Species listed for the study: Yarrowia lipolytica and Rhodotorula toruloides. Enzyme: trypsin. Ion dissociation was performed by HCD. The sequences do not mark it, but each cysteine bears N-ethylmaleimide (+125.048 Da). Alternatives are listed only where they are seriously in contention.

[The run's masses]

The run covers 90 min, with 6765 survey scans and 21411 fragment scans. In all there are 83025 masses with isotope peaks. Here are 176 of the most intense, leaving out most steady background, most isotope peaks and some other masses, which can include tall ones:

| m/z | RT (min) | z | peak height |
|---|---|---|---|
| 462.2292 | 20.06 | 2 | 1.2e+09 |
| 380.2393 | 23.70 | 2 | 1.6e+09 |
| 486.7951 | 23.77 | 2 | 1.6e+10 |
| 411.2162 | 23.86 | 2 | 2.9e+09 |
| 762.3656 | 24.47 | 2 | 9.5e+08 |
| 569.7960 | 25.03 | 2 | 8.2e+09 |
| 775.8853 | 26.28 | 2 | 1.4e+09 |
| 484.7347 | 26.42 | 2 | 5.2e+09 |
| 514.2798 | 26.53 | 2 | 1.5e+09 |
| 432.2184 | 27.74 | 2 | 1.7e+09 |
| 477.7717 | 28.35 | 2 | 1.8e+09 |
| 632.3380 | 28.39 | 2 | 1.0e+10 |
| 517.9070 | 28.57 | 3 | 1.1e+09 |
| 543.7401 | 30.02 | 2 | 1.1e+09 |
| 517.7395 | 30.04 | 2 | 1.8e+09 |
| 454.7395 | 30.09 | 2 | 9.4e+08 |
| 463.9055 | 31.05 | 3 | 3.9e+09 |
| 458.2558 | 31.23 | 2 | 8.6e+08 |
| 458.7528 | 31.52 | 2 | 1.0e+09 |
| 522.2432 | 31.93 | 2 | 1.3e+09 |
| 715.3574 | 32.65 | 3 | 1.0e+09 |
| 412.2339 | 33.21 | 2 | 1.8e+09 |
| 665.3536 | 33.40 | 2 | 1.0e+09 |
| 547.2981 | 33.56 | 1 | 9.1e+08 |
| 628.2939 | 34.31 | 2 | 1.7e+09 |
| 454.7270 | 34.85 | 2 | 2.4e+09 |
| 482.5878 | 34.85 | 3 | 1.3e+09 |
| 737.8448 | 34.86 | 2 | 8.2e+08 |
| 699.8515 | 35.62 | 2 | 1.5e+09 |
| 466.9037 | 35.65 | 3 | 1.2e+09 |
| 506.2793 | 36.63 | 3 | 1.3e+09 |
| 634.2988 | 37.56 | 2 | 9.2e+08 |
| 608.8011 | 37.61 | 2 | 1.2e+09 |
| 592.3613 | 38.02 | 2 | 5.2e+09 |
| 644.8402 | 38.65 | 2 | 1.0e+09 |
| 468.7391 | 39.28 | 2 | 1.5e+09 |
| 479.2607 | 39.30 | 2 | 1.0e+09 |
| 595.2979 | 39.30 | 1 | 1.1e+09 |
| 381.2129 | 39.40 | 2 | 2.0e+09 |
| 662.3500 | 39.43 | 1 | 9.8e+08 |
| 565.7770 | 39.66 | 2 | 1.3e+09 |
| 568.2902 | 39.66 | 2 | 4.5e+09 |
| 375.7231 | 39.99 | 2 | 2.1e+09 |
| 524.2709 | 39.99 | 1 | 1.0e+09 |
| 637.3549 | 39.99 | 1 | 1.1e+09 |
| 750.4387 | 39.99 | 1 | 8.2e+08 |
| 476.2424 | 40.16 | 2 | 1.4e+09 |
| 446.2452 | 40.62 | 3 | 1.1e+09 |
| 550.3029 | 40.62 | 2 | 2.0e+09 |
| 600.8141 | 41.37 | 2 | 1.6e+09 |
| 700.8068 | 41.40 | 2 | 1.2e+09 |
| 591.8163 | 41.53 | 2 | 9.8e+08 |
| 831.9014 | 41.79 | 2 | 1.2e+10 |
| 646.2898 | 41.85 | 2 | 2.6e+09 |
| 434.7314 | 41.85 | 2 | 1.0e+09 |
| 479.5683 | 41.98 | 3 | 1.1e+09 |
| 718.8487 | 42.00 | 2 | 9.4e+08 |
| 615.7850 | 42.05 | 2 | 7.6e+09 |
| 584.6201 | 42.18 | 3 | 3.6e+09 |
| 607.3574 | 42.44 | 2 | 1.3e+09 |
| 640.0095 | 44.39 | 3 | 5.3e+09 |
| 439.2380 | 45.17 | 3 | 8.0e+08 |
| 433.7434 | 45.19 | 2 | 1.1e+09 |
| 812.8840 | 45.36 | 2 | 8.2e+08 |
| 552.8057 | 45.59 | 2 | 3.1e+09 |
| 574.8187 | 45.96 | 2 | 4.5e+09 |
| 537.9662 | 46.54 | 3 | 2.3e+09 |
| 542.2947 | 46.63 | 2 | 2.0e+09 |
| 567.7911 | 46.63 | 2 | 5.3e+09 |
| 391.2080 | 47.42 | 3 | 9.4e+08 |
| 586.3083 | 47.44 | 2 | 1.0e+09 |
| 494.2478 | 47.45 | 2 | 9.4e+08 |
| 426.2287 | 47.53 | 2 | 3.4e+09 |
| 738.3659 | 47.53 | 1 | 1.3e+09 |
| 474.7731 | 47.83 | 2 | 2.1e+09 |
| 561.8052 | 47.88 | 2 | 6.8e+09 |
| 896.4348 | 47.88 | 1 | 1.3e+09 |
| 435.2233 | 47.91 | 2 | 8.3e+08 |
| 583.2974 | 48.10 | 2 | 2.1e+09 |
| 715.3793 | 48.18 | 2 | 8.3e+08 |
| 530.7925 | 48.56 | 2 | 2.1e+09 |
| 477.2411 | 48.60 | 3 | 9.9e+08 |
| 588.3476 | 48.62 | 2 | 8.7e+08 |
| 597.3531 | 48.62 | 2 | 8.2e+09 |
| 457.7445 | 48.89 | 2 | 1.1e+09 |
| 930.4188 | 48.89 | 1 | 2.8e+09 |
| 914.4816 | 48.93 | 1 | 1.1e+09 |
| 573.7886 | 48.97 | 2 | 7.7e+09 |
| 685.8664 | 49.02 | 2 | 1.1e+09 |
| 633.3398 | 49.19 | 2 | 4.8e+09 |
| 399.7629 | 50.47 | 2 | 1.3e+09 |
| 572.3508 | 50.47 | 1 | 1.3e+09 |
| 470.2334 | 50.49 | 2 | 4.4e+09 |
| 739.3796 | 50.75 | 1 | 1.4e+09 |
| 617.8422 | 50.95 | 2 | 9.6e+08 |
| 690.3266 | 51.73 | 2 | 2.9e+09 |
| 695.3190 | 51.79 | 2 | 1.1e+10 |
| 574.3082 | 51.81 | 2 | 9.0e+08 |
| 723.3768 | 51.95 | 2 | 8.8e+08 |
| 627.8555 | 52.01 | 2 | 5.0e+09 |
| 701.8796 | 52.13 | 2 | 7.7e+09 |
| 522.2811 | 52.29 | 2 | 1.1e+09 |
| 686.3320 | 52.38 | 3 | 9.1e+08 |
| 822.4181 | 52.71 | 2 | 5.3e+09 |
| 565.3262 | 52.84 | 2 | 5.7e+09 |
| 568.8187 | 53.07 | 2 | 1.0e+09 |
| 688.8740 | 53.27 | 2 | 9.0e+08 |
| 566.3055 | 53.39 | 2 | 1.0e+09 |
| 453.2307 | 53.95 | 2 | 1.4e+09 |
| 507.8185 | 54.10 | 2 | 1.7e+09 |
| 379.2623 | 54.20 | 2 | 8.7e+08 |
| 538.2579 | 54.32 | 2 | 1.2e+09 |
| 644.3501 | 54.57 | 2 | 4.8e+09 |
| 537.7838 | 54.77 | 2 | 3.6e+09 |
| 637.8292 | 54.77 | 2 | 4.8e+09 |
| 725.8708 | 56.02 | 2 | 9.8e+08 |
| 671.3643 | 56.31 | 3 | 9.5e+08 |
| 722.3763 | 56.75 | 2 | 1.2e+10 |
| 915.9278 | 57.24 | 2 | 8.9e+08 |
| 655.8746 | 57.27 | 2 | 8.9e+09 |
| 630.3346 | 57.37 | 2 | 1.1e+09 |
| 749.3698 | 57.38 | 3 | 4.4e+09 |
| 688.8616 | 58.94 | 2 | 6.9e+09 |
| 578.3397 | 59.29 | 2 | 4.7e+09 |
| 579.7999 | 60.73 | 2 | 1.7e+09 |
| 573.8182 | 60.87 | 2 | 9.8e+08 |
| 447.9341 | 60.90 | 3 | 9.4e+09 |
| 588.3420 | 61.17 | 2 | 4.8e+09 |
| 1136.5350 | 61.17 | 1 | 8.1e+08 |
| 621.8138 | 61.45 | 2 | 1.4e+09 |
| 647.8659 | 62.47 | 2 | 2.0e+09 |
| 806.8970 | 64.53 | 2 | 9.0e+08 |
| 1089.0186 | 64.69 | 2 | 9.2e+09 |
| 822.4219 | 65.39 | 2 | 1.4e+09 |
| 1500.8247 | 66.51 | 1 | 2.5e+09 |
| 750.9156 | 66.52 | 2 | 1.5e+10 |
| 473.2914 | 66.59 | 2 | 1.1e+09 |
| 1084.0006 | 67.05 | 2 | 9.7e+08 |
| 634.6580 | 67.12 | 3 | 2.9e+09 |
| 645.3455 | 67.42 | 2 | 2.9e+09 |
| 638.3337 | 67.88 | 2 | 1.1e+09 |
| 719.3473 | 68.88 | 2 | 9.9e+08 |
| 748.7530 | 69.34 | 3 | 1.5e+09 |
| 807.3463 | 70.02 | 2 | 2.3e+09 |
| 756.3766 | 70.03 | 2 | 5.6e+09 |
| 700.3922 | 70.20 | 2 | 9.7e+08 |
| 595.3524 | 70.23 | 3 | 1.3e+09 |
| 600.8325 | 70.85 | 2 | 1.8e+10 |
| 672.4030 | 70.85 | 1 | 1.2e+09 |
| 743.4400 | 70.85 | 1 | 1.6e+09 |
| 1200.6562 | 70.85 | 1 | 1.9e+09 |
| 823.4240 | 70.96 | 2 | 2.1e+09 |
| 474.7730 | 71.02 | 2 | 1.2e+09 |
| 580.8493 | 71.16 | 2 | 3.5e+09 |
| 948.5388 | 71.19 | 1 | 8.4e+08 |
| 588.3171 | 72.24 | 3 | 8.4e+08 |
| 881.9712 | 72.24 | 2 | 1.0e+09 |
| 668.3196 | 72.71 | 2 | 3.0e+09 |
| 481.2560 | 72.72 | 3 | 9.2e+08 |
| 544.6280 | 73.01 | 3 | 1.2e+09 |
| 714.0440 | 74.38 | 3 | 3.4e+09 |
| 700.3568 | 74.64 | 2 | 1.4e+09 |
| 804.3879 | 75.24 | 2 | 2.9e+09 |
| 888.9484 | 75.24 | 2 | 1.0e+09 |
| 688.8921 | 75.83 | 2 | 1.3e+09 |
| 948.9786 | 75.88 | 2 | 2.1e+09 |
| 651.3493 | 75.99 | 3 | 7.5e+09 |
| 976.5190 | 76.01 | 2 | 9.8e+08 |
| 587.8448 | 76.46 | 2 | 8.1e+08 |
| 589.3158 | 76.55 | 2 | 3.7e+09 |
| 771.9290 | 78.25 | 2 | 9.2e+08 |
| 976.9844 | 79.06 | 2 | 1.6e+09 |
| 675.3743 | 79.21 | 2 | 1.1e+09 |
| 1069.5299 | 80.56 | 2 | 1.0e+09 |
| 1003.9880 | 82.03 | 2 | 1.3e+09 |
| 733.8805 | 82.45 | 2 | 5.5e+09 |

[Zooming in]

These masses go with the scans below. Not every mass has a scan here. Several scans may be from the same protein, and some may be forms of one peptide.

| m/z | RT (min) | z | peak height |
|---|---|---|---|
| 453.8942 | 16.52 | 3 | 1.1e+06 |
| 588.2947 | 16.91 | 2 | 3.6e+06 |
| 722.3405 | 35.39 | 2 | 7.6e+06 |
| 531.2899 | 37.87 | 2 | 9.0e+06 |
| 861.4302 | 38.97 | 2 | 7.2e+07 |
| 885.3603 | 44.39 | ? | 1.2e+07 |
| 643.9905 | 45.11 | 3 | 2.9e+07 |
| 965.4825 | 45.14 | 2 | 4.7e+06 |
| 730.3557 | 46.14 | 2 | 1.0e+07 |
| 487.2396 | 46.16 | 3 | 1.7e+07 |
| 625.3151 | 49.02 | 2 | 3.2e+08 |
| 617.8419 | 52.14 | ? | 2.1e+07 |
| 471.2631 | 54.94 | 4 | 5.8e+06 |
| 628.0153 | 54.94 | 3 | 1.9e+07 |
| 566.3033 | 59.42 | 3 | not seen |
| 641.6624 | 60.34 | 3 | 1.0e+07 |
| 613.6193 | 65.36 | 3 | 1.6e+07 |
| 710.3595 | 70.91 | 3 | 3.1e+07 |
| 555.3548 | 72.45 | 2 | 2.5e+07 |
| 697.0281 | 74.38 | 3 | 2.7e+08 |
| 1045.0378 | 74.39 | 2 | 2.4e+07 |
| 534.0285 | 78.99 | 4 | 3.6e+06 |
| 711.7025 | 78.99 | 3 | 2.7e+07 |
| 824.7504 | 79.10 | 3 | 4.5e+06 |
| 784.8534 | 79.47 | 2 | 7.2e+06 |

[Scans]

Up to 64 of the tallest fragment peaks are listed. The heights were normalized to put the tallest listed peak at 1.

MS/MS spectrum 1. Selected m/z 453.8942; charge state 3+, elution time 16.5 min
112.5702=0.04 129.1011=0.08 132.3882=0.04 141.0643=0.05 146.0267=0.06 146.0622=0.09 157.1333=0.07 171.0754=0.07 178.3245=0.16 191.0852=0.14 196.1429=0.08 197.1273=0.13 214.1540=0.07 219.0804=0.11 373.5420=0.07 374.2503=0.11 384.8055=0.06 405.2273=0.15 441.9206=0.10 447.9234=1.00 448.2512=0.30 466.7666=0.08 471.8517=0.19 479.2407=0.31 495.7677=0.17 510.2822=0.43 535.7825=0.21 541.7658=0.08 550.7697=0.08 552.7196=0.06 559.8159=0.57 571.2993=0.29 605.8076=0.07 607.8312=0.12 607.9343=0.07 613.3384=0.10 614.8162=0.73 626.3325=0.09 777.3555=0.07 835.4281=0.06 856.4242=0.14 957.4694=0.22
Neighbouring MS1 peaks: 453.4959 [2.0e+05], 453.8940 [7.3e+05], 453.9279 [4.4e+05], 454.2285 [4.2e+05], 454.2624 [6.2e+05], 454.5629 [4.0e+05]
Candidate: MSAITTEHDARK [99%]
From: Tyrosine--tRNA ligase (FGENESH: predicted gene_9.331, A0A0K3CHC7)
Labelled peaks: y3+ = 374.25, y5+ = 626.33, y7+ = 856.42, y8+ = 957.47, y8++ = 479.24, y9++ = 535.78, y10++ = 571.30, y11++ = 614.82, b2+ = 219.08, y1-H2O+ = 129.10, y11-H2O++ = 605.81, a2+ = 191.09

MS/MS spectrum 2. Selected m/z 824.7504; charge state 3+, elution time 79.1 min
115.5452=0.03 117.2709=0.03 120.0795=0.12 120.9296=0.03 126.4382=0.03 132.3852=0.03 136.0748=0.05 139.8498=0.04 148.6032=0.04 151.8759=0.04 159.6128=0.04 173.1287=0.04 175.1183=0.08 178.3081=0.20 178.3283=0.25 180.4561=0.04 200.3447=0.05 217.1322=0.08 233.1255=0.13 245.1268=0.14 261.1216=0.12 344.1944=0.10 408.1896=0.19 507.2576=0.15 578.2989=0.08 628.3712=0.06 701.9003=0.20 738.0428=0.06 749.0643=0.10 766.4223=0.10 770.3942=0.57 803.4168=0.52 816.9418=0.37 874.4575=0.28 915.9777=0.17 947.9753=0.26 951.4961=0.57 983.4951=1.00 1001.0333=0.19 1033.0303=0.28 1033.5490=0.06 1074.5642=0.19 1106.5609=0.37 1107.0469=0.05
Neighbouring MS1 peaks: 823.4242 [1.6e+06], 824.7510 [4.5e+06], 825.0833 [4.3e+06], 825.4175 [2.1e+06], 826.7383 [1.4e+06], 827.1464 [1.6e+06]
Candidate: YPFVAM[Oxidation]DTEFPGVVARPIGSFR [90%]
From: poly(A)-specific ribonuclease (Rt10032_c07g3189, A0A511KFN5)
Labelled peaks: y1+ = 175.12, y12++ = 628.37, y13++ = 701.90, y14++ = 766.42, y15++ = 816.94, y16++ = 874.46, y17++ = 947.98, y18++ = 983.50, y19++ = 1033.03, y20++ = 1106.56, y20+++ = 738.04, y21+++ = 770.39, b2+ = 261.12, b3+ = 408.19, b4+ = 507.26, b5+ = 578.30, y17-CH4SO++ = 915.98, y18-CH4SO++ = 951.50, y19-CH4SO++ = 1001.03, y20-CH4SO++ = 1074.56, a2+ = 233.13, precursor-CH4SO+++ = 803.42, PF-CO internal = 217.13, PF internal = 245.13, PFV internal = 344.19, Imm-F = 120.08, Imm-Y = 136.07

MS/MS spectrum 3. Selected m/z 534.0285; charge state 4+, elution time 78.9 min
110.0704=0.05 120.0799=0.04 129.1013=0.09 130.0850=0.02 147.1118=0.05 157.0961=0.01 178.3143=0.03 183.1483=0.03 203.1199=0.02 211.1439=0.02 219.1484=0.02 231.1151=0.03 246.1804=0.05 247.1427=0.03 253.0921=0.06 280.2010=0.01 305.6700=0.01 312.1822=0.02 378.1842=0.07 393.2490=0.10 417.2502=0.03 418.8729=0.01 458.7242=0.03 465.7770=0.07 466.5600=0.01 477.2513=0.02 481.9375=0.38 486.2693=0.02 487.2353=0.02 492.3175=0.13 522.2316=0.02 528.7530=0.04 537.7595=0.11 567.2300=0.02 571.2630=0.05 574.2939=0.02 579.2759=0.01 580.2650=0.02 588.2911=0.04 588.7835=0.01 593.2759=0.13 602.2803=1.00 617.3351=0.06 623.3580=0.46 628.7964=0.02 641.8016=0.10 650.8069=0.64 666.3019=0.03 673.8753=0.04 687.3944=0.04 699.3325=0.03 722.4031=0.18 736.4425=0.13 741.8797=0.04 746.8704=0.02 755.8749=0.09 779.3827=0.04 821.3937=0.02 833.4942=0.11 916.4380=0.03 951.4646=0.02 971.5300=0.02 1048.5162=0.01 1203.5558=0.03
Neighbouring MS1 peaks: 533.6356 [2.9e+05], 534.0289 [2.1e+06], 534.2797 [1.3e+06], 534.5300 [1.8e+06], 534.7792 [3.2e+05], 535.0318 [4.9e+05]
Candidate: HDWQVLHGTEPPIMVFVK [99%]
From: ubiquitinyl hydrolase 1 (AAT19DRAFT_15125, A0A2T0A6B4)
Labelled peaks: y1+ = 147.11, y2+ = 246.18, y3+ = 393.25, y4+ = 492.32, y5+ = 623.36, y5++ = 312.18, y6+ = 736.44, y7+ = 833.49, y7++ = 417.25, y8++ = 465.78, b2+ = 253.09, b4+ = 567.23, b5+ = 666.30, b6+ = 779.38, b7+ = 916.44, b7++ = 458.72, b8++ = 487.24, b9++ = 537.76, b10+ = 1203.56, b10++ = 602.28, b11++ = 650.81, b12++ = 699.33, b12+++ = 466.56, b13++ = 755.87, b14++ = 821.39, y1-H2O+ = 129.10, y1-NH3+ = 130.09, b9-H2O++ = 528.75, b10-H2O++ = 593.28, b11-H2O++ = 641.80, b13-H2O++ = 746.87, PI-CO internal = 183.15, MV-CO internal = 203.12, PI internal = 211.14, VF-CO internal = 219.15, MV internal = 231.12, VF internal = 247.14, MVF internal = 378.18, MVFV internal = 477.25, Imm-H = 110.07, Imm-F = 120.08

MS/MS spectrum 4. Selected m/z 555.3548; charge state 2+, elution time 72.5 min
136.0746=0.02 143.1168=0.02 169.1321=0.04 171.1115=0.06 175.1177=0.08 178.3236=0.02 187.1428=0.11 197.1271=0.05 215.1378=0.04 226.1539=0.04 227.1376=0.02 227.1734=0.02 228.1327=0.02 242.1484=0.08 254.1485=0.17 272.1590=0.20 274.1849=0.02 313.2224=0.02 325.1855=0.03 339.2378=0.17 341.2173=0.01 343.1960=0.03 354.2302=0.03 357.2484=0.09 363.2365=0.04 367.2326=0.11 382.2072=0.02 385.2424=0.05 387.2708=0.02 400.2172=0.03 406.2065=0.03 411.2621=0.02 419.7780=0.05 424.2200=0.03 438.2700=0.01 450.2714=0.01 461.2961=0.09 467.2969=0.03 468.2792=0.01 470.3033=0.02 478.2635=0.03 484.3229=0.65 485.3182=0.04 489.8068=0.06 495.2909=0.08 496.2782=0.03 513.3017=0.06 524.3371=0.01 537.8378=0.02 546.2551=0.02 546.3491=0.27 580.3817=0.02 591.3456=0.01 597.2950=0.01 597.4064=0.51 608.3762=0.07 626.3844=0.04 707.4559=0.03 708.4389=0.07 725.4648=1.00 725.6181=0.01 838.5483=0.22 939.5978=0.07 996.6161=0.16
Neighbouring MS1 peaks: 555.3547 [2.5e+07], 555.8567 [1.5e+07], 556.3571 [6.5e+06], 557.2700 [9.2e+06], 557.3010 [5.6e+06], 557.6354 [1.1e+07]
Candidate: LGTIQLPIVR [99%]
From: DUF7918 domain-containing protein (AAT19DRAFT_12297, A0A2T0AFT9)
Labelled peaks: y1+ = 175.12, y2+ = 274.18, y3+ = 387.27, y4+ = 484.32, y5+ = 597.41, y6+ = 725.46, y6++ = 363.24, y7+ = 838.55, y7++ = 419.78, y8+ = 939.60, y8++ = 470.30, y9+ = 996.62, b2+ = 171.11, b3+ = 272.16, b4+ = 385.24, b5+ = 513.30, b6+ = 626.38, y4-NH3+ = 467.30, y5-NH3+ = 580.38, y6-NH3+ = 708.44, y7-NH3++ = 411.26, y8-H2O++ = 461.30, y9-H2O++ = 489.81, b3-H2O+ = 254.15, b4-H2O+ = 367.23, b5-H2O+ = 495.29, b5-NH3+ = 496.28, b6-H2O+ = 608.38, a2+ = 143.12, a4+ = 357.25, precursor-H2O++ = 546.35, TI-CO internal = 187.14, TI-H2O internal = 197.13, TI internal = 215.14, IQ internal = 242.15, TIQ-H2O internal = 325.19, TIQ internal = 343.20, GTIQ internal = 400.22

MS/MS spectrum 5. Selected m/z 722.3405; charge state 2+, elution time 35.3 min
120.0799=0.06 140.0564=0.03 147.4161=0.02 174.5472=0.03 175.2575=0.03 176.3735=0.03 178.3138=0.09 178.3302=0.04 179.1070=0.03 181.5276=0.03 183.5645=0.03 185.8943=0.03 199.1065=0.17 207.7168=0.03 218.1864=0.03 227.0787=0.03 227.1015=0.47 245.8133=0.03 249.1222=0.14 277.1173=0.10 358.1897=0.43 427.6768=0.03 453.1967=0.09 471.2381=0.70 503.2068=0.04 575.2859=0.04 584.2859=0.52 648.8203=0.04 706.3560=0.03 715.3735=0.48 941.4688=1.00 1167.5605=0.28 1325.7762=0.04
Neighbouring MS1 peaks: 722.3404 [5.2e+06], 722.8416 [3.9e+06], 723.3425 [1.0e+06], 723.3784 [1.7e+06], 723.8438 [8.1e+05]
Candidate: FEPEPEPPASSTR [90%]
From: mRNA 3'-end-processing protein (Rt10032_c25g6765, A0A511KQU4)
Labelled peaks: y7+ = 715.37, y7++ = 358.19, y9+ = 941.47, y9++ = 471.24, y11+ = 1167.56, y11++ = 584.29, b2+ = 277.12, y11-H2O++ = 575.29, a2+ = 249.12, EP-CO internal = 199.11, EP internal = 227.10, EPEP internal = 453.20, Imm-F = 120.08

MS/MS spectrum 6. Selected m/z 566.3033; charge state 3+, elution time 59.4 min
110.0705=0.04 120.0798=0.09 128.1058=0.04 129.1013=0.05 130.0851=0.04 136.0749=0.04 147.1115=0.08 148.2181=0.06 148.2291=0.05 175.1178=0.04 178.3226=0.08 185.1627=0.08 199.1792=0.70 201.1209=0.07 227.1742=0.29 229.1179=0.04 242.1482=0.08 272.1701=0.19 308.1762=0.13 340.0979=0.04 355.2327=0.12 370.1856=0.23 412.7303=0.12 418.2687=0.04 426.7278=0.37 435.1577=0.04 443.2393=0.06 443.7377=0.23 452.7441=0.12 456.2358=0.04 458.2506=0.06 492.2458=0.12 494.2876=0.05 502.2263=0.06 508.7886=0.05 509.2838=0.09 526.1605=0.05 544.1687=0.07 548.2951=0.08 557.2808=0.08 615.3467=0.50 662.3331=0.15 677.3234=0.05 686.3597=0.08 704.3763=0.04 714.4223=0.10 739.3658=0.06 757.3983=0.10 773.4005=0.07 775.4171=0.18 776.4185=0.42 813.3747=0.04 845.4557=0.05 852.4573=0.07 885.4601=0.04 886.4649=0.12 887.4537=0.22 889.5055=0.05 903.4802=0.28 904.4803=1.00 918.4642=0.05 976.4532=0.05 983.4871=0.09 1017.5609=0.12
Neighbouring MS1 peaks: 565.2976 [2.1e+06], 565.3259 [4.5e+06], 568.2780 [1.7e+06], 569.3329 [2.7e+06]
Candidate: RSHLMNLMVPGLSGGK [90%]
From: Tyrosine--tRNA ligase (FGENESH: predicted gene_9.331, A0A0K3CHC7)
Labelled peaks: y1+ = 147.11, y7+ = 615.35, y7++ = 308.18, y8+ = 714.42, y9+ = 845.46, b4+ = 494.29, b6+ = 739.37, b6++ = 370.19, b7+ = 852.46, b7++ = 426.73, b8+ = 983.49, b8++ = 492.25, y1-H2O+ = 129.10, y1-NH3+ = 130.09, Imm-H = 110.07

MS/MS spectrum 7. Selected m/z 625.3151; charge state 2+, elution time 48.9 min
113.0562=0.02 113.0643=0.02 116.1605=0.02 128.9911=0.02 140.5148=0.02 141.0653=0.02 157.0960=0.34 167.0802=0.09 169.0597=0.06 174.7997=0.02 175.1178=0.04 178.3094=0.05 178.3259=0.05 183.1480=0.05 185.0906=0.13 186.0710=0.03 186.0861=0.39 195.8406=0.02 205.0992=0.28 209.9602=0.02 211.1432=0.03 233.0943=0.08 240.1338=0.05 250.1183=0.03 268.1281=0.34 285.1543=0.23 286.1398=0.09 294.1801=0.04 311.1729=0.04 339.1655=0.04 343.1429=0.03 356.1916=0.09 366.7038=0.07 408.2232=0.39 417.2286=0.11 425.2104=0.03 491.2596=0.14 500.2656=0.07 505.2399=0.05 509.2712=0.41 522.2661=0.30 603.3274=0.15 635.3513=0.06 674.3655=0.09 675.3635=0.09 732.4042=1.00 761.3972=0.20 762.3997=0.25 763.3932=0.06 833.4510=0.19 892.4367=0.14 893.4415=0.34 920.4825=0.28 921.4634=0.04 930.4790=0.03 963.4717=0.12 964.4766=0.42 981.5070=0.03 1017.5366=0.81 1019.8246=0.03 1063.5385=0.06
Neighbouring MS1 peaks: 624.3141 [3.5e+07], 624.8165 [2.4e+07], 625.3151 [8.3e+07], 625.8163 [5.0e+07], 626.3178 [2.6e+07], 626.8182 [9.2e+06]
Candidate: TMPSTPLPSYR [99%]
From: ubiquitinyl hydrolase 1 (AAT19DRAFT_15125, A0A2T0A6B4)
Labelled peaks: y1+ = 175.12, y3+ = 425.21, y4+ = 522.27, y5+ = 635.35, y6+ = 732.40, y6++ = 366.70, y7+ = 833.45, y7++ = 417.23, y8+ = 920.48, y9+ = 1017.54, y9++ = 509.27, b2+ = 233.09, y4-NH3+ = 505.24, y7-H2O++ = 408.22, y9-H2O++ = 500.27, a2+ = 205.10, PS-CO internal = 157.10, PS-H2O internal = 167.08, PL-CO internal = 183.15, PS internal = 185.09, PL internal = 211.14, PST-H2O internal = 268.13, PST internal = 286.14
Likely co-fragmented peptide: ANVAMSAPIMSR, charge 2, m/z 624.31; its peaks: b2+ = 186.09, b3+ = 285.15, b4+ = 356.19, y5+ = 603.33, y6+ = 674.37, y7+ = 761.40, y8+ = 892.44, y9+ = 963.47

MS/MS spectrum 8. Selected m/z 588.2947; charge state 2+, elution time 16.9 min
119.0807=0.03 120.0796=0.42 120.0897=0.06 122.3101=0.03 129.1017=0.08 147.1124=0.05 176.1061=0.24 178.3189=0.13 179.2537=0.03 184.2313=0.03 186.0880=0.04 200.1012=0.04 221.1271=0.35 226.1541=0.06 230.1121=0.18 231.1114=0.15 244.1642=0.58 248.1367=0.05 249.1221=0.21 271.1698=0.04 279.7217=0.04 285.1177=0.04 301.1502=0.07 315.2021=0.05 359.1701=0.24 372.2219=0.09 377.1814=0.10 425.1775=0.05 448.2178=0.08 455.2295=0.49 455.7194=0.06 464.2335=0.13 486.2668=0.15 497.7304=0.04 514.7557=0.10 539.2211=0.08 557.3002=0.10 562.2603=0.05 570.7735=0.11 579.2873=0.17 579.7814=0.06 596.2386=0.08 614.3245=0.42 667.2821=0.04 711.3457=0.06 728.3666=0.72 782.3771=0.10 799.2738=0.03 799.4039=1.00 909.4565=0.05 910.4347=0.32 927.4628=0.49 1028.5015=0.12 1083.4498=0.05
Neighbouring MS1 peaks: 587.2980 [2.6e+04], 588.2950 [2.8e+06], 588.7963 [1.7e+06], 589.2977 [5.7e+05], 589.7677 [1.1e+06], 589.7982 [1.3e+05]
Candidate: FTQANGANGAPK [99%]
From: ubiquitinyl hydrolase 1 (AAT19DRAFT_15125, A0A2T0A6B4)
Labelled peaks: y1+ = 147.11, y2+ = 244.16, y3+ = 315.20, y4+ = 372.22, y5+ = 486.27, y6+ = 557.30, y7+ = 614.32, y8+ = 728.37, y9+ = 799.40, y10+ = 927.46, y10++ = 464.23, y11+ = 1028.50, y11++ = 514.76, b2+ = 249.12, b3+ = 377.18, b4+ = 448.22, b5+ = 562.26, y1-H2O+ = 129.10, y2-H2O+ = 226.15, y8-NH3+ = 711.35, y9-NH3+ = 782.38, y10-NH3+ = 910.43, y10-NH3++ = 455.72, b2-H2O+ = 231.11, b3-H2O+ = 359.17, a2+ = 221.13, precursor-H2O++ = 579.29, precursor-NH3++ = 579.78, AN internal = 186.09, QA internal = 200.10, TQ internal = 230.11, TQA internal = 301.15, Imm-F = 120.08

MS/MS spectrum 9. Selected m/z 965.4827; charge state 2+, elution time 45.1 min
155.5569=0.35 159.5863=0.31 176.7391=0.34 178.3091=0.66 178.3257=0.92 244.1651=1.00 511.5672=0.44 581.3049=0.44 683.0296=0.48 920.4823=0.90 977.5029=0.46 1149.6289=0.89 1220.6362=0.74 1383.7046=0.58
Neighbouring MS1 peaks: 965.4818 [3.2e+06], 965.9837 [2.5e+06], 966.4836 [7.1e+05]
Candidate: TSATWYATKPTVYSEPK [90%]
From: Aldehyde dehydrogenase (FGENESH: predicted gene_9.37, A0A061BG46)
Labelled peaks: y2+ = 244.17, y8+ = 920.48, y10+ = 1149.63, y11+ = 1220.64, y12+ = 1383.70

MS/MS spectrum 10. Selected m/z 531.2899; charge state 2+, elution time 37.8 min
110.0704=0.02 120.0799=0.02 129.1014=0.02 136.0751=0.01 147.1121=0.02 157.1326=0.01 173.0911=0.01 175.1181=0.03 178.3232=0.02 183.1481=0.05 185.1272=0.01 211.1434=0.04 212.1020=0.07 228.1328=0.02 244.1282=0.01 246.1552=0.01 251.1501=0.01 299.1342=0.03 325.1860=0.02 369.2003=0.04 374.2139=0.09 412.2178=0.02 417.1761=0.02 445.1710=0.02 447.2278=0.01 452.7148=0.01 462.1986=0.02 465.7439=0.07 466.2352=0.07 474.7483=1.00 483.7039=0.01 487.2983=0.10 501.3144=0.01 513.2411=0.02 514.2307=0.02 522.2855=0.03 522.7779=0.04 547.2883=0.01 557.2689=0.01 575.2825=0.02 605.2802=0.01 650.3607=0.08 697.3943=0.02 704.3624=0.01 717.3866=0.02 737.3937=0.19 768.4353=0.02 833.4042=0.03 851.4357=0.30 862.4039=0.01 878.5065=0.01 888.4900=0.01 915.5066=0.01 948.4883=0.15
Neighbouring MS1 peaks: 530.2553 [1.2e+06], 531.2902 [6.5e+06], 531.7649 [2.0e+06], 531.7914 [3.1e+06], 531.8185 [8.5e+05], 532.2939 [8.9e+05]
Candidate: IPNSYLGAAR [99%]
From: Proteophosphoglycan ppg4 (FGENESH: predicted gene_3.596, A0A0K3C996)
Labelled peaks: y1+ = 175.12, y2+ = 246.16, y4+ = 374.21, y5+ = 487.30, y6+ = 650.36, y7+ = 737.39, y7++ = 369.20, y8+ = 851.44, y9+ = 948.49, y9++ = 474.75, b2+ = 211.14, b3+ = 325.19, b4+ = 412.22, b5+ = 575.28, y9-H2O++ = 465.74, y9-NH3++ = 466.24, b5-H2O+ = 557.27, a2+ = 183.15, a5+ = 547.29, precursor-H2O++ = 522.29, precursor-NH3++ = 522.78, PN internal = 212.10, PNS internal = 299.13, PNSY internal = 462.20, Imm-Y = 136.08

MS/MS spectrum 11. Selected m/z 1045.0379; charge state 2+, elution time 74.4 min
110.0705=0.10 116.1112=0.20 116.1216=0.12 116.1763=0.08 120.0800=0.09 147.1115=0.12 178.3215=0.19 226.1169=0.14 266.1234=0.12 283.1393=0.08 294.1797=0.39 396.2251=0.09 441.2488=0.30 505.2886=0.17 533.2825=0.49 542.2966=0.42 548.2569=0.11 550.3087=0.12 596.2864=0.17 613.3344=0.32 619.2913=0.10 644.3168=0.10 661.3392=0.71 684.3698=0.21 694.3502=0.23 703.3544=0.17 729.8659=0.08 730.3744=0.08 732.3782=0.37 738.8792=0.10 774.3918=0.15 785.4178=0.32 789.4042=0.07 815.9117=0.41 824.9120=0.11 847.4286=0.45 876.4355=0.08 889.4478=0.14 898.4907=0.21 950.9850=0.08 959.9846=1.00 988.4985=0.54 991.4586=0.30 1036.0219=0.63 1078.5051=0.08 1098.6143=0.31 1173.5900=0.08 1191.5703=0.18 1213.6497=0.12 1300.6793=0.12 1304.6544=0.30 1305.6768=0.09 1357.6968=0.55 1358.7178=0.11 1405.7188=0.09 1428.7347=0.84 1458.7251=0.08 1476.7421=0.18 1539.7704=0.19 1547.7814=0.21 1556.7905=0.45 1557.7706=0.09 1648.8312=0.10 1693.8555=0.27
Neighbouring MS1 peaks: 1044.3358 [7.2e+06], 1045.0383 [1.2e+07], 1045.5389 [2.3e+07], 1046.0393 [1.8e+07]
Candidate: IGPQHQAGSDSLLTAATFFK [99%]
From: poly(A)-specific ribonuclease (Rt10032_c07g3189, A0A511KFN5)
Labelled peaks: y1+ = 147.11, y2+ = 294.18, y3+ = 441.25, y4+ = 542.30, y5+ = 613.33, y6+ = 684.37, y7+ = 785.42, y8+ = 898.49, y10+ = 1098.61, y11+ = 1213.65, y12+ = 1300.68, y13+ = 1357.70, y14+ = 1428.73, y15+ = 1556.79, y16+ = 1693.86, y16++ = 847.43, y18++ = 959.98, y19++ = 988.50, b4+ = 396.23, b5+ = 533.28, b6+ = 661.34, b7+ = 732.38, b8+ = 789.40, b9+ = 876.44, b10+ = 991.46, b11+ = 1078.51, b12+ = 1191.57, b12++ = 596.29, b13+ = 1304.65, b14+ = 1405.72, b14++ = 703.35, b15+ = 1476.74, b15++ = 738.88, b16+ = 1547.78, b16++ = 774.39, b17+ = 1648.83, b17++ = 824.91, y15-NH3+ = 1539.77, y18-H2O++ = 950.99, b6-NH3+ = 644.32, b14-H2O++ = 694.35, b15-H2O+ = 1458.73, b15-H2O++ = 729.87, b17-H2O++ = 815.91, b18-H2O++ = 889.45, a5+ = 505.29, precursor-H2O++ = 1036.02, PQ internal = 226.12, QH internal = 266.12, GPQ internal = 283.14, PQHQAG internal = 619.29, Imm-H = 110.07, Imm-F = 120.08, b15-H2O++ M+1 = 730.37

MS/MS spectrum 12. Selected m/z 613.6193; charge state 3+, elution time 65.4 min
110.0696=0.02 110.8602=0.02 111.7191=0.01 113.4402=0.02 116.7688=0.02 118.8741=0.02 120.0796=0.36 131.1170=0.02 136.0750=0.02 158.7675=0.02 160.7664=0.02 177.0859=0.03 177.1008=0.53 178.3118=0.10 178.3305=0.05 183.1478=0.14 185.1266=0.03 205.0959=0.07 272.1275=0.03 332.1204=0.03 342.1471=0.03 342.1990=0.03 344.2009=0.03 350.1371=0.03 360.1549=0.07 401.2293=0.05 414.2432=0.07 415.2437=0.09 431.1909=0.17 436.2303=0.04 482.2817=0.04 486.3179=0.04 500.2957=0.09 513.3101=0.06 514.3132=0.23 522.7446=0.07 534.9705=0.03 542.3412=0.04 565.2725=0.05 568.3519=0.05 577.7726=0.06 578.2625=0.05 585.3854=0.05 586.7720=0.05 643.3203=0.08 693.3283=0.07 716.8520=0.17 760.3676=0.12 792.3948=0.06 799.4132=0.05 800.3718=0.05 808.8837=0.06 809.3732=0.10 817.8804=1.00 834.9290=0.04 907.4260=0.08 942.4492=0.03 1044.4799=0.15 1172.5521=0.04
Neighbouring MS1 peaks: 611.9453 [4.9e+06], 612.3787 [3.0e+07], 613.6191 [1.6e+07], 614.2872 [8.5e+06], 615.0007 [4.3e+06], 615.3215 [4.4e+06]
Candidate: GFDSFLQHDVQEFNR [99%]
From: ubiquitinyl hydrolase 1 (AAT19DRAFT_15125, A0A2T0A6B4)
Labelled peaks: y3+ = 436.23, y4+ = 565.27, y5+ = 693.33, y6+ = 792.39, y7+ = 907.43, y8+ = 1044.48, y8++ = 522.74, y9+ = 1172.55, y9++ = 586.77, y10++ = 643.32, y11++ = 716.85, y12++ = 760.37, y13++ = 817.88, b2+ = 205.10, y9-H2O++ = 577.77, y9-NH3++ = 578.26, y13-H2O++ = 808.88, y13-NH3++ = 809.37, a2+ = 177.10, FDS internal = 350.14, Imm-H = 110.07, Imm-F = 120.08

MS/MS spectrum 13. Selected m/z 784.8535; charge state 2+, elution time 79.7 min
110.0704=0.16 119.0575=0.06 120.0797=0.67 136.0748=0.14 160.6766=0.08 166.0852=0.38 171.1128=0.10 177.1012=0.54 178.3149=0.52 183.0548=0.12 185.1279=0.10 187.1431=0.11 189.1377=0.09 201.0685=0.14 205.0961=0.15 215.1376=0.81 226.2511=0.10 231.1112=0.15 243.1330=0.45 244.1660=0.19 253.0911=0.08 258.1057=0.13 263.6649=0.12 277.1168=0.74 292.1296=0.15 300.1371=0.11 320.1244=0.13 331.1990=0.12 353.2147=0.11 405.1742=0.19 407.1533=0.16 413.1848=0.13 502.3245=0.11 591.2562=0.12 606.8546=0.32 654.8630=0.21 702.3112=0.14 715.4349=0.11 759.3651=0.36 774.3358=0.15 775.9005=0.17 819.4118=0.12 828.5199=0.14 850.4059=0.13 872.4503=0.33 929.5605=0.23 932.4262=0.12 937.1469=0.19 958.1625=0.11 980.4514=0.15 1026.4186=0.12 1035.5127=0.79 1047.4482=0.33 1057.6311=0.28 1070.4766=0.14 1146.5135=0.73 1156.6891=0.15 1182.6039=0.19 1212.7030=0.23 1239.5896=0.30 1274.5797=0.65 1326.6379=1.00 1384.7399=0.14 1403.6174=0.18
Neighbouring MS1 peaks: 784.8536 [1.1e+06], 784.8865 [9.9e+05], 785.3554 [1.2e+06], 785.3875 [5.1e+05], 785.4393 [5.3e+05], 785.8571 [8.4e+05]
Compared with scan 12, the neutral mass is about 270.14 Da lighter. Recurring here: that scan's b2+. Moved by the same mass: that scan's y3+ to 166.09 (y1+ here), y8+ to 774.34 (y6+ here).
Candidate: GFDSFLQHDVQEF [99%]
From: ubiquitinyl hydrolase 1 (AAT19DRAFT_15125, A0A2T0A6B4)
Labelled peaks: y1+ = 166.09, y6+ = 774.34, b2+ = 205.10, b3+ = 320.12, b4+ = 407.15, b8+ = 932.43, b9+ = 1047.45, b10+ = 1146.51, b11+ = 1274.58, b12+ = 1403.62, b12++ = 702.31, y2-H2O+ = 277.12, y3-H2O+ = 405.17, a2+ = 177.10, a3+ = 292.13, Imm-H = 110.07, Imm-F = 120.08

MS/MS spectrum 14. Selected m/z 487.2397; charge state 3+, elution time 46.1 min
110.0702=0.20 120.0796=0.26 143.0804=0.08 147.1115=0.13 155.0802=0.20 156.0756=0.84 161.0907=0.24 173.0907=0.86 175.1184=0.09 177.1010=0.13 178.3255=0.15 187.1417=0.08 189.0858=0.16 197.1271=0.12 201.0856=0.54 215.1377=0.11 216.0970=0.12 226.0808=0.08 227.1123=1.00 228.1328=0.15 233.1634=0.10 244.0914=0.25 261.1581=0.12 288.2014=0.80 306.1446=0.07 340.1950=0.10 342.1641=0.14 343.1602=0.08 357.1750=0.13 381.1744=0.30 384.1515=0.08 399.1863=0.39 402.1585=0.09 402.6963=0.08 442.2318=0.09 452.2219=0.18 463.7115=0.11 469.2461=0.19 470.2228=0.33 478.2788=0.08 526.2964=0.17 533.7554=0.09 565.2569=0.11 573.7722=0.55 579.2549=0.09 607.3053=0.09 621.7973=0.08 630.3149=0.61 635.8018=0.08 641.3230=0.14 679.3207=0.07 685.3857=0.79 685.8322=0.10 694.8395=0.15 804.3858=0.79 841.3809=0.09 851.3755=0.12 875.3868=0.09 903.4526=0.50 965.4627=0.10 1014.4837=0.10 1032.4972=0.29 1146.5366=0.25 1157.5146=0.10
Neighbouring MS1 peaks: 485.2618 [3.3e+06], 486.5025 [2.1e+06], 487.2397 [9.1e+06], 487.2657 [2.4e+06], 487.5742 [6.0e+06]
Candidate: AEINEVYDHLEK [99%]
From: Aldehyde dehydrogenase (FGENESH: predicted gene_9.37, A0A061BG46)
Labelled peaks: y1+ = 147.11, y4+ = 526.30, y5+ = 641.32, y6+ = 804.39, y6++ = 402.70, y7+ = 903.45, y8+ = 1032.50, y9+ = 1146.54, y9++ = 573.77, y10++ = 630.31, y11++ = 694.84, b2+ = 201.09, y8-H2O+ = 1014.48, y9-NH3++ = 565.26, y10-NH3++ = 621.80, y11-H2O++ = 685.83, a2+ = 173.09, NEV internal = 343.16, EIN internal = 357.18, Imm-H = 110.07

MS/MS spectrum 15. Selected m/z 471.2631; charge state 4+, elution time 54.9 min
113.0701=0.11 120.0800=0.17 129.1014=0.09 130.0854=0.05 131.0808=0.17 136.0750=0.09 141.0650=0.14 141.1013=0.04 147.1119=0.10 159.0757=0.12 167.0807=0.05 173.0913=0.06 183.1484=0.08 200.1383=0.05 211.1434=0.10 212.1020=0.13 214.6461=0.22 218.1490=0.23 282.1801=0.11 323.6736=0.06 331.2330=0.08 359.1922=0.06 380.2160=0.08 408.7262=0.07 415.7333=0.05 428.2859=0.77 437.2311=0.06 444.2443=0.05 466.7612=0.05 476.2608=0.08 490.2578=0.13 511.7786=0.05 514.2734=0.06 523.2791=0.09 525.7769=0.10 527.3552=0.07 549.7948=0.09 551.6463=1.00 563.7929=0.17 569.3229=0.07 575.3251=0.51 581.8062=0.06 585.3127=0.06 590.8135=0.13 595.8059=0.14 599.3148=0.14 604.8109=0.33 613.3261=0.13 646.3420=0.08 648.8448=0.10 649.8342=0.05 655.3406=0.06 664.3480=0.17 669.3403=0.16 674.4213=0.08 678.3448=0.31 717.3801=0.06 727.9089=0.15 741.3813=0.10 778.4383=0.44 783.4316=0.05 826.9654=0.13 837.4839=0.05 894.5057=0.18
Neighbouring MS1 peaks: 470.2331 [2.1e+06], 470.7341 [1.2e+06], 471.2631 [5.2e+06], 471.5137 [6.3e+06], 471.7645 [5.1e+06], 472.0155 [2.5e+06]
Candidate: GTAPTGRPHLGYFVPLAK [99%]
From: Tyrosine--tRNA ligase (FGENESH: predicted gene_9.331, A0A0K3CHC7)
Labelled peaks: y1+ = 147.11, y2+ = 218.15, y3+ = 331.23, y4+ = 428.29, y4++ = 214.65, y5+ = 527.36, y6+ = 674.42, y7+ = 837.48, y8+ = 894.51, y13++ = 727.91, y14++ = 778.44, y15++ = 826.97, y15+++ = 551.65, y16+++ = 575.33, b2+ = 159.08, b11++ = 523.28, b12++ = 604.81, b13++ = 678.34, y1-H2O+ = 129.10, y1-NH3+ = 130.09, y2-H2O+ = 200.14, b2-H2O+ = 141.07, b3-H2O+ = 212.10, b11-H2O++ = 514.27, b12-H2O++ = 595.81, b13-H2O++ = 669.34, a2+ = 131.08, precursor-H2O++++ = 466.76, TA internal = 173.09, PL-CO internal = 183.15, PL internal = 211.14, PLA internal = 282.18, PTGRPH internal = 646.34, Imm-F = 120.08, Imm-Y = 136.08

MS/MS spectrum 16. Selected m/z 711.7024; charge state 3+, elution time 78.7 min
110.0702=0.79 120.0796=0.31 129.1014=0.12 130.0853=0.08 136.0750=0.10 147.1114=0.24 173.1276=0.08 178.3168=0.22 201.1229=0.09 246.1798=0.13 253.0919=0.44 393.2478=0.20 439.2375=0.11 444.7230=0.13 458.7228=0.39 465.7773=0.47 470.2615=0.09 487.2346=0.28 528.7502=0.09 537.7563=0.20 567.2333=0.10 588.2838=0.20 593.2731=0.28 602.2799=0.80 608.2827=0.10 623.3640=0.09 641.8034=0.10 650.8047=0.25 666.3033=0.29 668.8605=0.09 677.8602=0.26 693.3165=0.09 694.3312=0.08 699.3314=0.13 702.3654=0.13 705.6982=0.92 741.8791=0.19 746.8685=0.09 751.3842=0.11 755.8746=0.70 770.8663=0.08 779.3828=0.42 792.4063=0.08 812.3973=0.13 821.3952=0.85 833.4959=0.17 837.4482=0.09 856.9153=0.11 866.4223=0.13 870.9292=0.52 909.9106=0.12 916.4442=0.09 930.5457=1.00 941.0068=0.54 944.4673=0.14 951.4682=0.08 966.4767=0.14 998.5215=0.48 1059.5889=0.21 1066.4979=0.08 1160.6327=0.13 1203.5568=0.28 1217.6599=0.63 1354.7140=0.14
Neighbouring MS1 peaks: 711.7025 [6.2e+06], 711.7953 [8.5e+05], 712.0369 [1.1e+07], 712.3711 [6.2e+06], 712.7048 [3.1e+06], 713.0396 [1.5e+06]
The same neutral mass as scan 3, in a different charge state and at about the same time. Shared peaks include that scan's b13++, b14++, y1+, y2+, y3+, y5+, y7+ and y8++.
Candidate: HDWQVLHGTEPPIMVFVK [99%]
From: ubiquitinyl hydrolase 1 (AAT19DRAFT_15125, A0A2T0A6B4)
Labelled peaks: y1+ = 147.11, y2+ = 246.18, y3+ = 393.25, y5+ = 623.36, y7+ = 833.50, y8+ = 930.55, y8++ = 465.78, y9+ = 1059.59, y10+ = 1160.63, y11+ = 1217.66, y12+ = 1354.71, y12++ = 677.86, y16++ = 941.01, y17++ = 998.52, b2+ = 253.09, b4+ = 567.23, b5+ = 666.30, b6+ = 779.38, b7+ = 916.44, b7++ = 458.72, b8++ = 487.23, b9++ = 537.76, b10+ = 1203.56, b10++ = 602.28, b11++ = 650.80, b12++ = 699.33, b13++ = 755.87, b14++ = 821.40, b15++ = 870.93, b16++ = 944.47, y1-H2O+ = 129.10, y1-NH3+ = 130.09, y12-H2O++ = 668.86, b9-H2O++ = 528.75, b10-H2O++ = 593.27, b11-H2O++ = 641.80, b13-H2O++ = 746.87, b14-H2O++ = 812.40, a6+ = 751.38, precursor-H2O+++ = 705.70, PPIM internal = 439.24, Imm-H = 110.07, Imm-F = 120.08

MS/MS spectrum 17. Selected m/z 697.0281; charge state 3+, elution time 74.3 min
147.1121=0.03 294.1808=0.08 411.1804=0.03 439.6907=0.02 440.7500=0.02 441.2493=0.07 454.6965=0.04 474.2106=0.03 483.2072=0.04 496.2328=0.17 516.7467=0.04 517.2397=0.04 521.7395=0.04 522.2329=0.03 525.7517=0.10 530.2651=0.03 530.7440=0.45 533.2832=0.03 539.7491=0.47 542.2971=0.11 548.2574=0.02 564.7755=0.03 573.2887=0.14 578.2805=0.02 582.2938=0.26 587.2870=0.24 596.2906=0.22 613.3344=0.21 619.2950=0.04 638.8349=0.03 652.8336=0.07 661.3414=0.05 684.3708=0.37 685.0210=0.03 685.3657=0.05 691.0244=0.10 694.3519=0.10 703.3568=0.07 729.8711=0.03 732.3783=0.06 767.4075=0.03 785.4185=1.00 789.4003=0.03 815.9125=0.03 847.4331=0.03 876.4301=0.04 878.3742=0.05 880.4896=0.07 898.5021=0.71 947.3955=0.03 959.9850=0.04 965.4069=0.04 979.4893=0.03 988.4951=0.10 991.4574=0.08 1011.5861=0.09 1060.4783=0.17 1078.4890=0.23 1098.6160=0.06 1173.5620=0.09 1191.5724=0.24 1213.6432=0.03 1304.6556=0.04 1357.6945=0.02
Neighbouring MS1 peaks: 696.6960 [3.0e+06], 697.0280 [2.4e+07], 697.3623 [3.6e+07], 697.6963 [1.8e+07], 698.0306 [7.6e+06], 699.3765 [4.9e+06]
Same neutral mass as scan 11, in a different charge state and at about the same time. Recurring here: that scan's y7+, y8+, y10+, y11+, y13+, y16++, y18++ and y19++.
Candidate: IGPQHQAGSDSLLTAATFFK [99%]
From: poly(A)-specific ribonuclease (Rt10032_c07g3189, A0A511KFN5)
Labelled peaks: y1+ = 147.11, y2+ = 294.18, y3+ = 441.25, y4+ = 542.30, y5+ = 613.33, y6+ = 684.37, y7+ = 785.42, y8+ = 898.50, y9+ = 1011.59, y10+ = 1098.62, y11+ = 1213.64, y13+ = 1357.69, y16++ = 847.43, y18++ = 959.99, y19++ = 988.50, b5+ = 533.28, b6+ = 661.34, b7+ = 732.38, b8+ = 789.40, b9+ = 876.43, b10+ = 991.46, b10++ = 496.23, b11+ = 1078.49, b11++ = 539.75, b12+ = 1191.57, b12++ = 596.29, b13+ = 1304.66, b13++ = 652.83, b14++ = 703.36, y7-H2O+ = 767.41, y8-H2O+ = 880.49, y8-H2O++ = 440.75, y19-H2O++ = 979.49, b11-H2O+ = 1060.48, b11-H2O++ = 530.74, b12-H2O+ = 1173.56, b12-H2O++ = 587.29, b14-H2O++ = 694.35, b15-H2O++ = 729.87, b17-H2O++ = 815.91, precursor-H2O+++ = 691.02, PQHQAG internal = 619.30

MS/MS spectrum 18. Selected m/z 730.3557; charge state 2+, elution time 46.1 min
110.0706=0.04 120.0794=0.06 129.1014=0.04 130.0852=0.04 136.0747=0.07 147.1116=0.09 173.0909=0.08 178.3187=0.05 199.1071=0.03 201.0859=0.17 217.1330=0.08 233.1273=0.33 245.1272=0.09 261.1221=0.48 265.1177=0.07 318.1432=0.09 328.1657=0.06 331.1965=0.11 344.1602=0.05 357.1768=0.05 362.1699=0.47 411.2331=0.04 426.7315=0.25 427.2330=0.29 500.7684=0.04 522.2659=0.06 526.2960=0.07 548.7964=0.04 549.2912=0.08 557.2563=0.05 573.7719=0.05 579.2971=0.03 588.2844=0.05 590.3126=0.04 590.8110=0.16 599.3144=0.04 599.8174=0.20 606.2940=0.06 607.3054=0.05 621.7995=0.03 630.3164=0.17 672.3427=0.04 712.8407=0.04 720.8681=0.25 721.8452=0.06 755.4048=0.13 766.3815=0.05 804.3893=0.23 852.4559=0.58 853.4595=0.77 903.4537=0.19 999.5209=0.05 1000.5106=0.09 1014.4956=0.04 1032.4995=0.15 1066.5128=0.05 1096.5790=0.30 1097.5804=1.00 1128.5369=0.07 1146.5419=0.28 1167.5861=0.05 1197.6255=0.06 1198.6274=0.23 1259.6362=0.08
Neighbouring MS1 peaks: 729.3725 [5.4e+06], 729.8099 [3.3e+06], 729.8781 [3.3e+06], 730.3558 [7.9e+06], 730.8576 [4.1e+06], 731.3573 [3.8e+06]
Same neutral mass as scan 14, at another charge and at about the same time. The peaks in common include scan 14's y1+, y4+, y6+, y7+, y8+, y9+, y9++ and y10++.
Candidate: AEINEVYDHLEK [99%]
From: Aldehyde dehydrogenase (FGENESH: predicted gene_9.37, A0A061BG46)
Labelled peaks: y1+ = 147.11, y4+ = 526.30, y6+ = 804.39, y7+ = 903.45, y8+ = 1032.50, y9+ = 1146.54, y9++ = 573.77, y10+ = 1259.64, y10++ = 630.32, b2+ = 201.09, b5+ = 557.26, y1-H2O+ = 129.10, y1-NH3+ = 130.09, y8-H2O+ = 1014.50, y9-H2O+ = 1128.54, y10-NH3++ = 621.80, a2+ = 173.09, precursor-NH3++ = 721.85, EIN internal = 357.18, Imm-H = 110.07, Imm-Y = 136.07

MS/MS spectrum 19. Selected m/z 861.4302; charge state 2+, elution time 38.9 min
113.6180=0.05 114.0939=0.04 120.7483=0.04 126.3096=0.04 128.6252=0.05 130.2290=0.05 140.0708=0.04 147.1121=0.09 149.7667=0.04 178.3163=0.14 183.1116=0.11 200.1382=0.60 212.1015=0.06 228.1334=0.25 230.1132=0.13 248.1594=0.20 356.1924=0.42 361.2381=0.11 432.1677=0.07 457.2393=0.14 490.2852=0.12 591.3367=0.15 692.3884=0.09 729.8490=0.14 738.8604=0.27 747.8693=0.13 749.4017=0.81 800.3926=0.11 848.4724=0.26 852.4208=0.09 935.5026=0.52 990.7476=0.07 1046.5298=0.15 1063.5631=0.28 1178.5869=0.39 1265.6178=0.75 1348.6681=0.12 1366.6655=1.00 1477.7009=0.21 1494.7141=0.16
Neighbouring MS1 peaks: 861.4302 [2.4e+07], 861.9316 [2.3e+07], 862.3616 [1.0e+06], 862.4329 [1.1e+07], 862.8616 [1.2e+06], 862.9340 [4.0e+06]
Candidate: NLQTSDQSVGTTELTK [99%]
From: ubiquitinyl hydrolase 1 (AAT19DRAFT_15125, A0A2T0A6B4)
Labelled peaks: y1+ = 147.11, y2+ = 248.16, y4+ = 490.29, y5+ = 591.34, y6+ = 692.39, y7+ = 749.40, y8+ = 848.47, y9+ = 935.50, y10+ = 1063.56, y11+ = 1178.59, y12+ = 1265.62, y13+ = 1366.67, y14+ = 1494.71, y14++ = 747.87, b2+ = 228.13, b3+ = 356.19, b4+ = 457.24, y10-NH3+ = 1046.53, y13-H2O+ = 1348.67, y14-NH3+ = 1477.70, y14-H2O++ = 738.86, a2+ = 200.14, precursor-H2O++ = 852.42, QT-H2O internal = 212.10, QT internal = 230.11, QTSD internal = 432.17

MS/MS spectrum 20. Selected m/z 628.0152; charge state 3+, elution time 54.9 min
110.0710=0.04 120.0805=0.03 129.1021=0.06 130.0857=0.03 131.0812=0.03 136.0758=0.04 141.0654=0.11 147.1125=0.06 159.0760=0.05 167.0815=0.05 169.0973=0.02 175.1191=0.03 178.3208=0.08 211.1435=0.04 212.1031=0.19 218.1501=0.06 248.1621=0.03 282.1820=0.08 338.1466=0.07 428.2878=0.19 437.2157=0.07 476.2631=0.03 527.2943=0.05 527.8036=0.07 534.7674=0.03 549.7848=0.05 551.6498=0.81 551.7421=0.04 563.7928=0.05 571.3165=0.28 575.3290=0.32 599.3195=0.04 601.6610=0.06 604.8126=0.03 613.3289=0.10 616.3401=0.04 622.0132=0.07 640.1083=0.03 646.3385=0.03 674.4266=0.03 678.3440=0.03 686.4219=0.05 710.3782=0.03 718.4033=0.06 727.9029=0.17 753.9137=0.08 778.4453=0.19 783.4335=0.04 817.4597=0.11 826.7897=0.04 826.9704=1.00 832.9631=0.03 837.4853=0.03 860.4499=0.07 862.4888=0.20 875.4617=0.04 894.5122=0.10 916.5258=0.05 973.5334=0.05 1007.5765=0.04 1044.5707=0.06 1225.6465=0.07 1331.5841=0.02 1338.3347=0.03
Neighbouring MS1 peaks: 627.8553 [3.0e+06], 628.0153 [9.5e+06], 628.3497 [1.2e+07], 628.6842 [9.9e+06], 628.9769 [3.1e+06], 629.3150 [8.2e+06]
Same neutral mass as scan 15, at another charge and at about the same time. Recurring here: scan 15's y6+, y7+, y8+, y13++, y14++, y15++, y15+++ and y16+++.
Candidate: GTAPTGRPHLGYFVPLAK [99%]
From: Tyrosine--tRNA ligase (FGENESH: predicted gene_9.331, A0A0K3CHC7)
Labelled peaks: y1+ = 147.11, y2+ = 218.15, y4+ = 428.29, y6+ = 674.43, y7+ = 837.49, y8+ = 894.51, y9+ = 1007.58, y13++ = 727.90, y14++ = 778.45, y15++ = 826.97, y15+++ = 551.65, y16++ = 862.49, y16+++ = 575.33, b2+ = 159.08, b9+ = 875.46, b12++ = 604.81, b13++ = 678.34, b16++ = 832.96, y1-H2O+ = 129.10, y1-NH3+ = 130.09, b2-H2O+ = 141.07, b3-H2O+ = 212.10, a2+ = 131.08, precursor-H2O+++ = 622.01, AP internal = 169.10, PL internal = 211.14, PLA internal = 282.18, PTGRPH internal = 646.34, Imm-H = 110.07, Imm-F = 120.08, Imm-Y = 136.08

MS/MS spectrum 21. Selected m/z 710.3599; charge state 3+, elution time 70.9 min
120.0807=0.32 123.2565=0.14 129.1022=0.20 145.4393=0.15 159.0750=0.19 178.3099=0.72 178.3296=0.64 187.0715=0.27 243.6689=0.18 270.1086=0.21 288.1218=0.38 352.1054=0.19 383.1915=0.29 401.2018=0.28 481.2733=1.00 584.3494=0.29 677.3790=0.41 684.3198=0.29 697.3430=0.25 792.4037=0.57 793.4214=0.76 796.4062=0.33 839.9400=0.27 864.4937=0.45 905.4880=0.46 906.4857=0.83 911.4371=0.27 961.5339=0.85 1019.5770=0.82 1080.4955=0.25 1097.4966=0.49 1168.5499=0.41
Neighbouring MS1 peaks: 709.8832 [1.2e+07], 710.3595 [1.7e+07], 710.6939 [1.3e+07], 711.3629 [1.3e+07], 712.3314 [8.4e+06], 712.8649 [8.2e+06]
Candidate: ADARPWVEGDAPADAVFTIK [90%]
From: Tyrosine--tRNA ligase (FGENESH: predicted gene_9.331, A0A0K3CHC7)
Labelled peaks: y8+ = 864.49, y9+ = 961.53, y9++ = 481.27, b2+ = 187.07, b6+ = 697.34, b7+ = 796.41, b10+ = 1097.50, b11+ = 1168.55, y1-H2O+ = 129.10, b10-NH3+ = 1080.50, a2+ = 159.08, Imm-F = 120.08
Likely co-fragmented peptide: GETLLLDGQFVAR, charge 2, m/z 709.88; its peaks: b3+ = 288.12, b4+ = 401.20, y6+ = 677.38, y7+ = 792.40, y8+ = 905.49

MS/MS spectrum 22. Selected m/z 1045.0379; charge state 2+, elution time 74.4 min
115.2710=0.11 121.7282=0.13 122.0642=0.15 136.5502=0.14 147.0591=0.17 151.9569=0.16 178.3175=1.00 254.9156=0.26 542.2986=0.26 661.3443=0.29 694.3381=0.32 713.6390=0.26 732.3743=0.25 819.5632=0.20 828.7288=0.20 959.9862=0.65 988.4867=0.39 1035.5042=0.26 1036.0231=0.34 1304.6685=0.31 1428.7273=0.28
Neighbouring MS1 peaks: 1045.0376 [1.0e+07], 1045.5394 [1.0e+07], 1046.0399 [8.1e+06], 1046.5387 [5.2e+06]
Same precursor as scan 11 and at about the same time. Recurring here: scan 11's b6+, b7+, b13+, y4+, y14+, y18++ and y19++.
Candidate: IGPQHQAGSDSLLTAATFFK [90%]
From: poly(A)-specific ribonuclease (Rt10032_c07g3189, A0A511KFN5)
Labelled peaks: y4+ = 542.30, y14+ = 1428.73, y18++ = 959.99, y19++ = 988.49, b6+ = 661.34, b7+ = 732.37, b13+ = 1304.67, b14-H2O++ = 694.34, precursor-H2O++ = 1036.02

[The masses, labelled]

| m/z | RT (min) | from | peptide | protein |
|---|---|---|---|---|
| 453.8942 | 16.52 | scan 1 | MSAITTEHDARK | Tyrosine--tRNA ligase (A0A0K3CHC7) |
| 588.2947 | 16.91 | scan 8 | FTQANGANGAPK | ubiquitinyl hydrolase 1 (A0A2T0A6B4) |
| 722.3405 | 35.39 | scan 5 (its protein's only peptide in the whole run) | FEPEPEPPASSTR | mRNA 3'-end-processing protein (A0A511KQU4) (rests on one peptide) |
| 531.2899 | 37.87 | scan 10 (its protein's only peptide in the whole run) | IPNSYLGAAR | Proteophosphoglycan ppg4 (A0A0K3C996) (rests on one peptide) |
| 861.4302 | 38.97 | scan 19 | NLQTSDQSVGTTELTK | ubiquitinyl hydrolase 1 (A0A2T0A6B4) |
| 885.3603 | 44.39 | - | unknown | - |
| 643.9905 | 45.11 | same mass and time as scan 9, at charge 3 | TSATWYATKPTVYSEPK | Aldehyde dehydrogenase (A0A061BG46) |
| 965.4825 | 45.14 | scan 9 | TSATWYATKPTVYSEPK | Aldehyde dehydrogenase (A0A061BG46) |
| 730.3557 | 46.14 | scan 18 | AEINEVYDHLEK | Aldehyde dehydrogenase (A0A061BG46) |
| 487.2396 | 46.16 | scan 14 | AEINEVYDHLEK | Aldehyde dehydrogenase (A0A061BG46) |
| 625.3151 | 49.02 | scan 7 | TMPSTPLPSYR | ubiquitinyl hydrolase 1 (A0A2T0A6B4) |
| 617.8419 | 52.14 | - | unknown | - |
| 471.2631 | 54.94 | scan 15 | GTAPTGRPHLGYFVPLAK | Tyrosine--tRNA ligase (A0A0K3CHC7) |
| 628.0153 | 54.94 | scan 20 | GTAPTGRPHLGYFVPLAK | Tyrosine--tRNA ligase (A0A0K3CHC7) |
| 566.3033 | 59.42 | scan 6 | RSHLMNLMVPGLSGGK | Tyrosine--tRNA ligase (A0A0K3CHC7) |
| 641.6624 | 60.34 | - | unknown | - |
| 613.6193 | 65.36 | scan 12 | GFDSFLQHDVQEFNR | ubiquitinyl hydrolase 1 (A0A2T0A6B4) |
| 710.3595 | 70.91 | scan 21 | ADARPWVEGDAPADAVFTIK | Tyrosine--tRNA ligase (A0A0K3CHC7) |
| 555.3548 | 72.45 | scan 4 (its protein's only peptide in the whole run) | LGTIQLPIVR | DUF7918 domain-containing protein (A0A2T0AFT9) (rests on one peptide) |
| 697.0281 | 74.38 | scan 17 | IGPQHQAGSDSLLTAATFFK | poly(A)-specific ribonuclease (A0A511KFN5) |
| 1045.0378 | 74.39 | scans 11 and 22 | IGPQHQAGSDSLLTAATFFK | poly(A)-specific ribonuclease (A0A511KFN5) |
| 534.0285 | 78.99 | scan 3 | HDWQVLHGTEPPIMVFVK | ubiquitinyl hydrolase 1 (A0A2T0A6B4) |
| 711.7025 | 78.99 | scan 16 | HDWQVLHGTEPPIMVFVK | ubiquitinyl hydrolase 1 (A0A2T0A6B4) |
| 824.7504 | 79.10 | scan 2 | YPFVAM[Oxidation]DTEFPGVVARPIGSFR | poly(A)-specific ribonuclease (A0A511KFN5) |
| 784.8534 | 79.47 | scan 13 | GFDSFLQHDVQEF | ubiquitinyl hydrolase 1 (A0A2T0A6B4) |

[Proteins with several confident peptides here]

- Scans 1, 6, 15, 20 and 21: 4 peptides of Tyrosine--tRNA ligase (FGENESH: predicted gene_9.331, A0A0K3CHC7). These scans cover residues 55-72, 150-161, 221-236 and 295-314 of its 433 residues.
- Scans 2, 11, 17 and 22: 2 peptides of poly(A)-specific ribonuclease (Rt10032_c07g3189, A0A511KFN5). These scans cover residues 27-48 and 214-233 of its 311 residues.
- Scans 3, 7, 8, 12, 13, 16 and 19: 6 peptides of ubiquitinyl hydrolase 1 (AAT19DRAFT_15125, A0A2T0A6B4). These scans cover residues 295-310, 316-330, 645-655, 735-752 and 910-921 of its 1166 residues.
- Scans 9, 14 and 18: 2 peptides of Aldehyde dehydrogenase (FGENESH: predicted gene_9.37, A0A061BG46). These scans cover residues 77-88 and 97-113 of its 504 residues.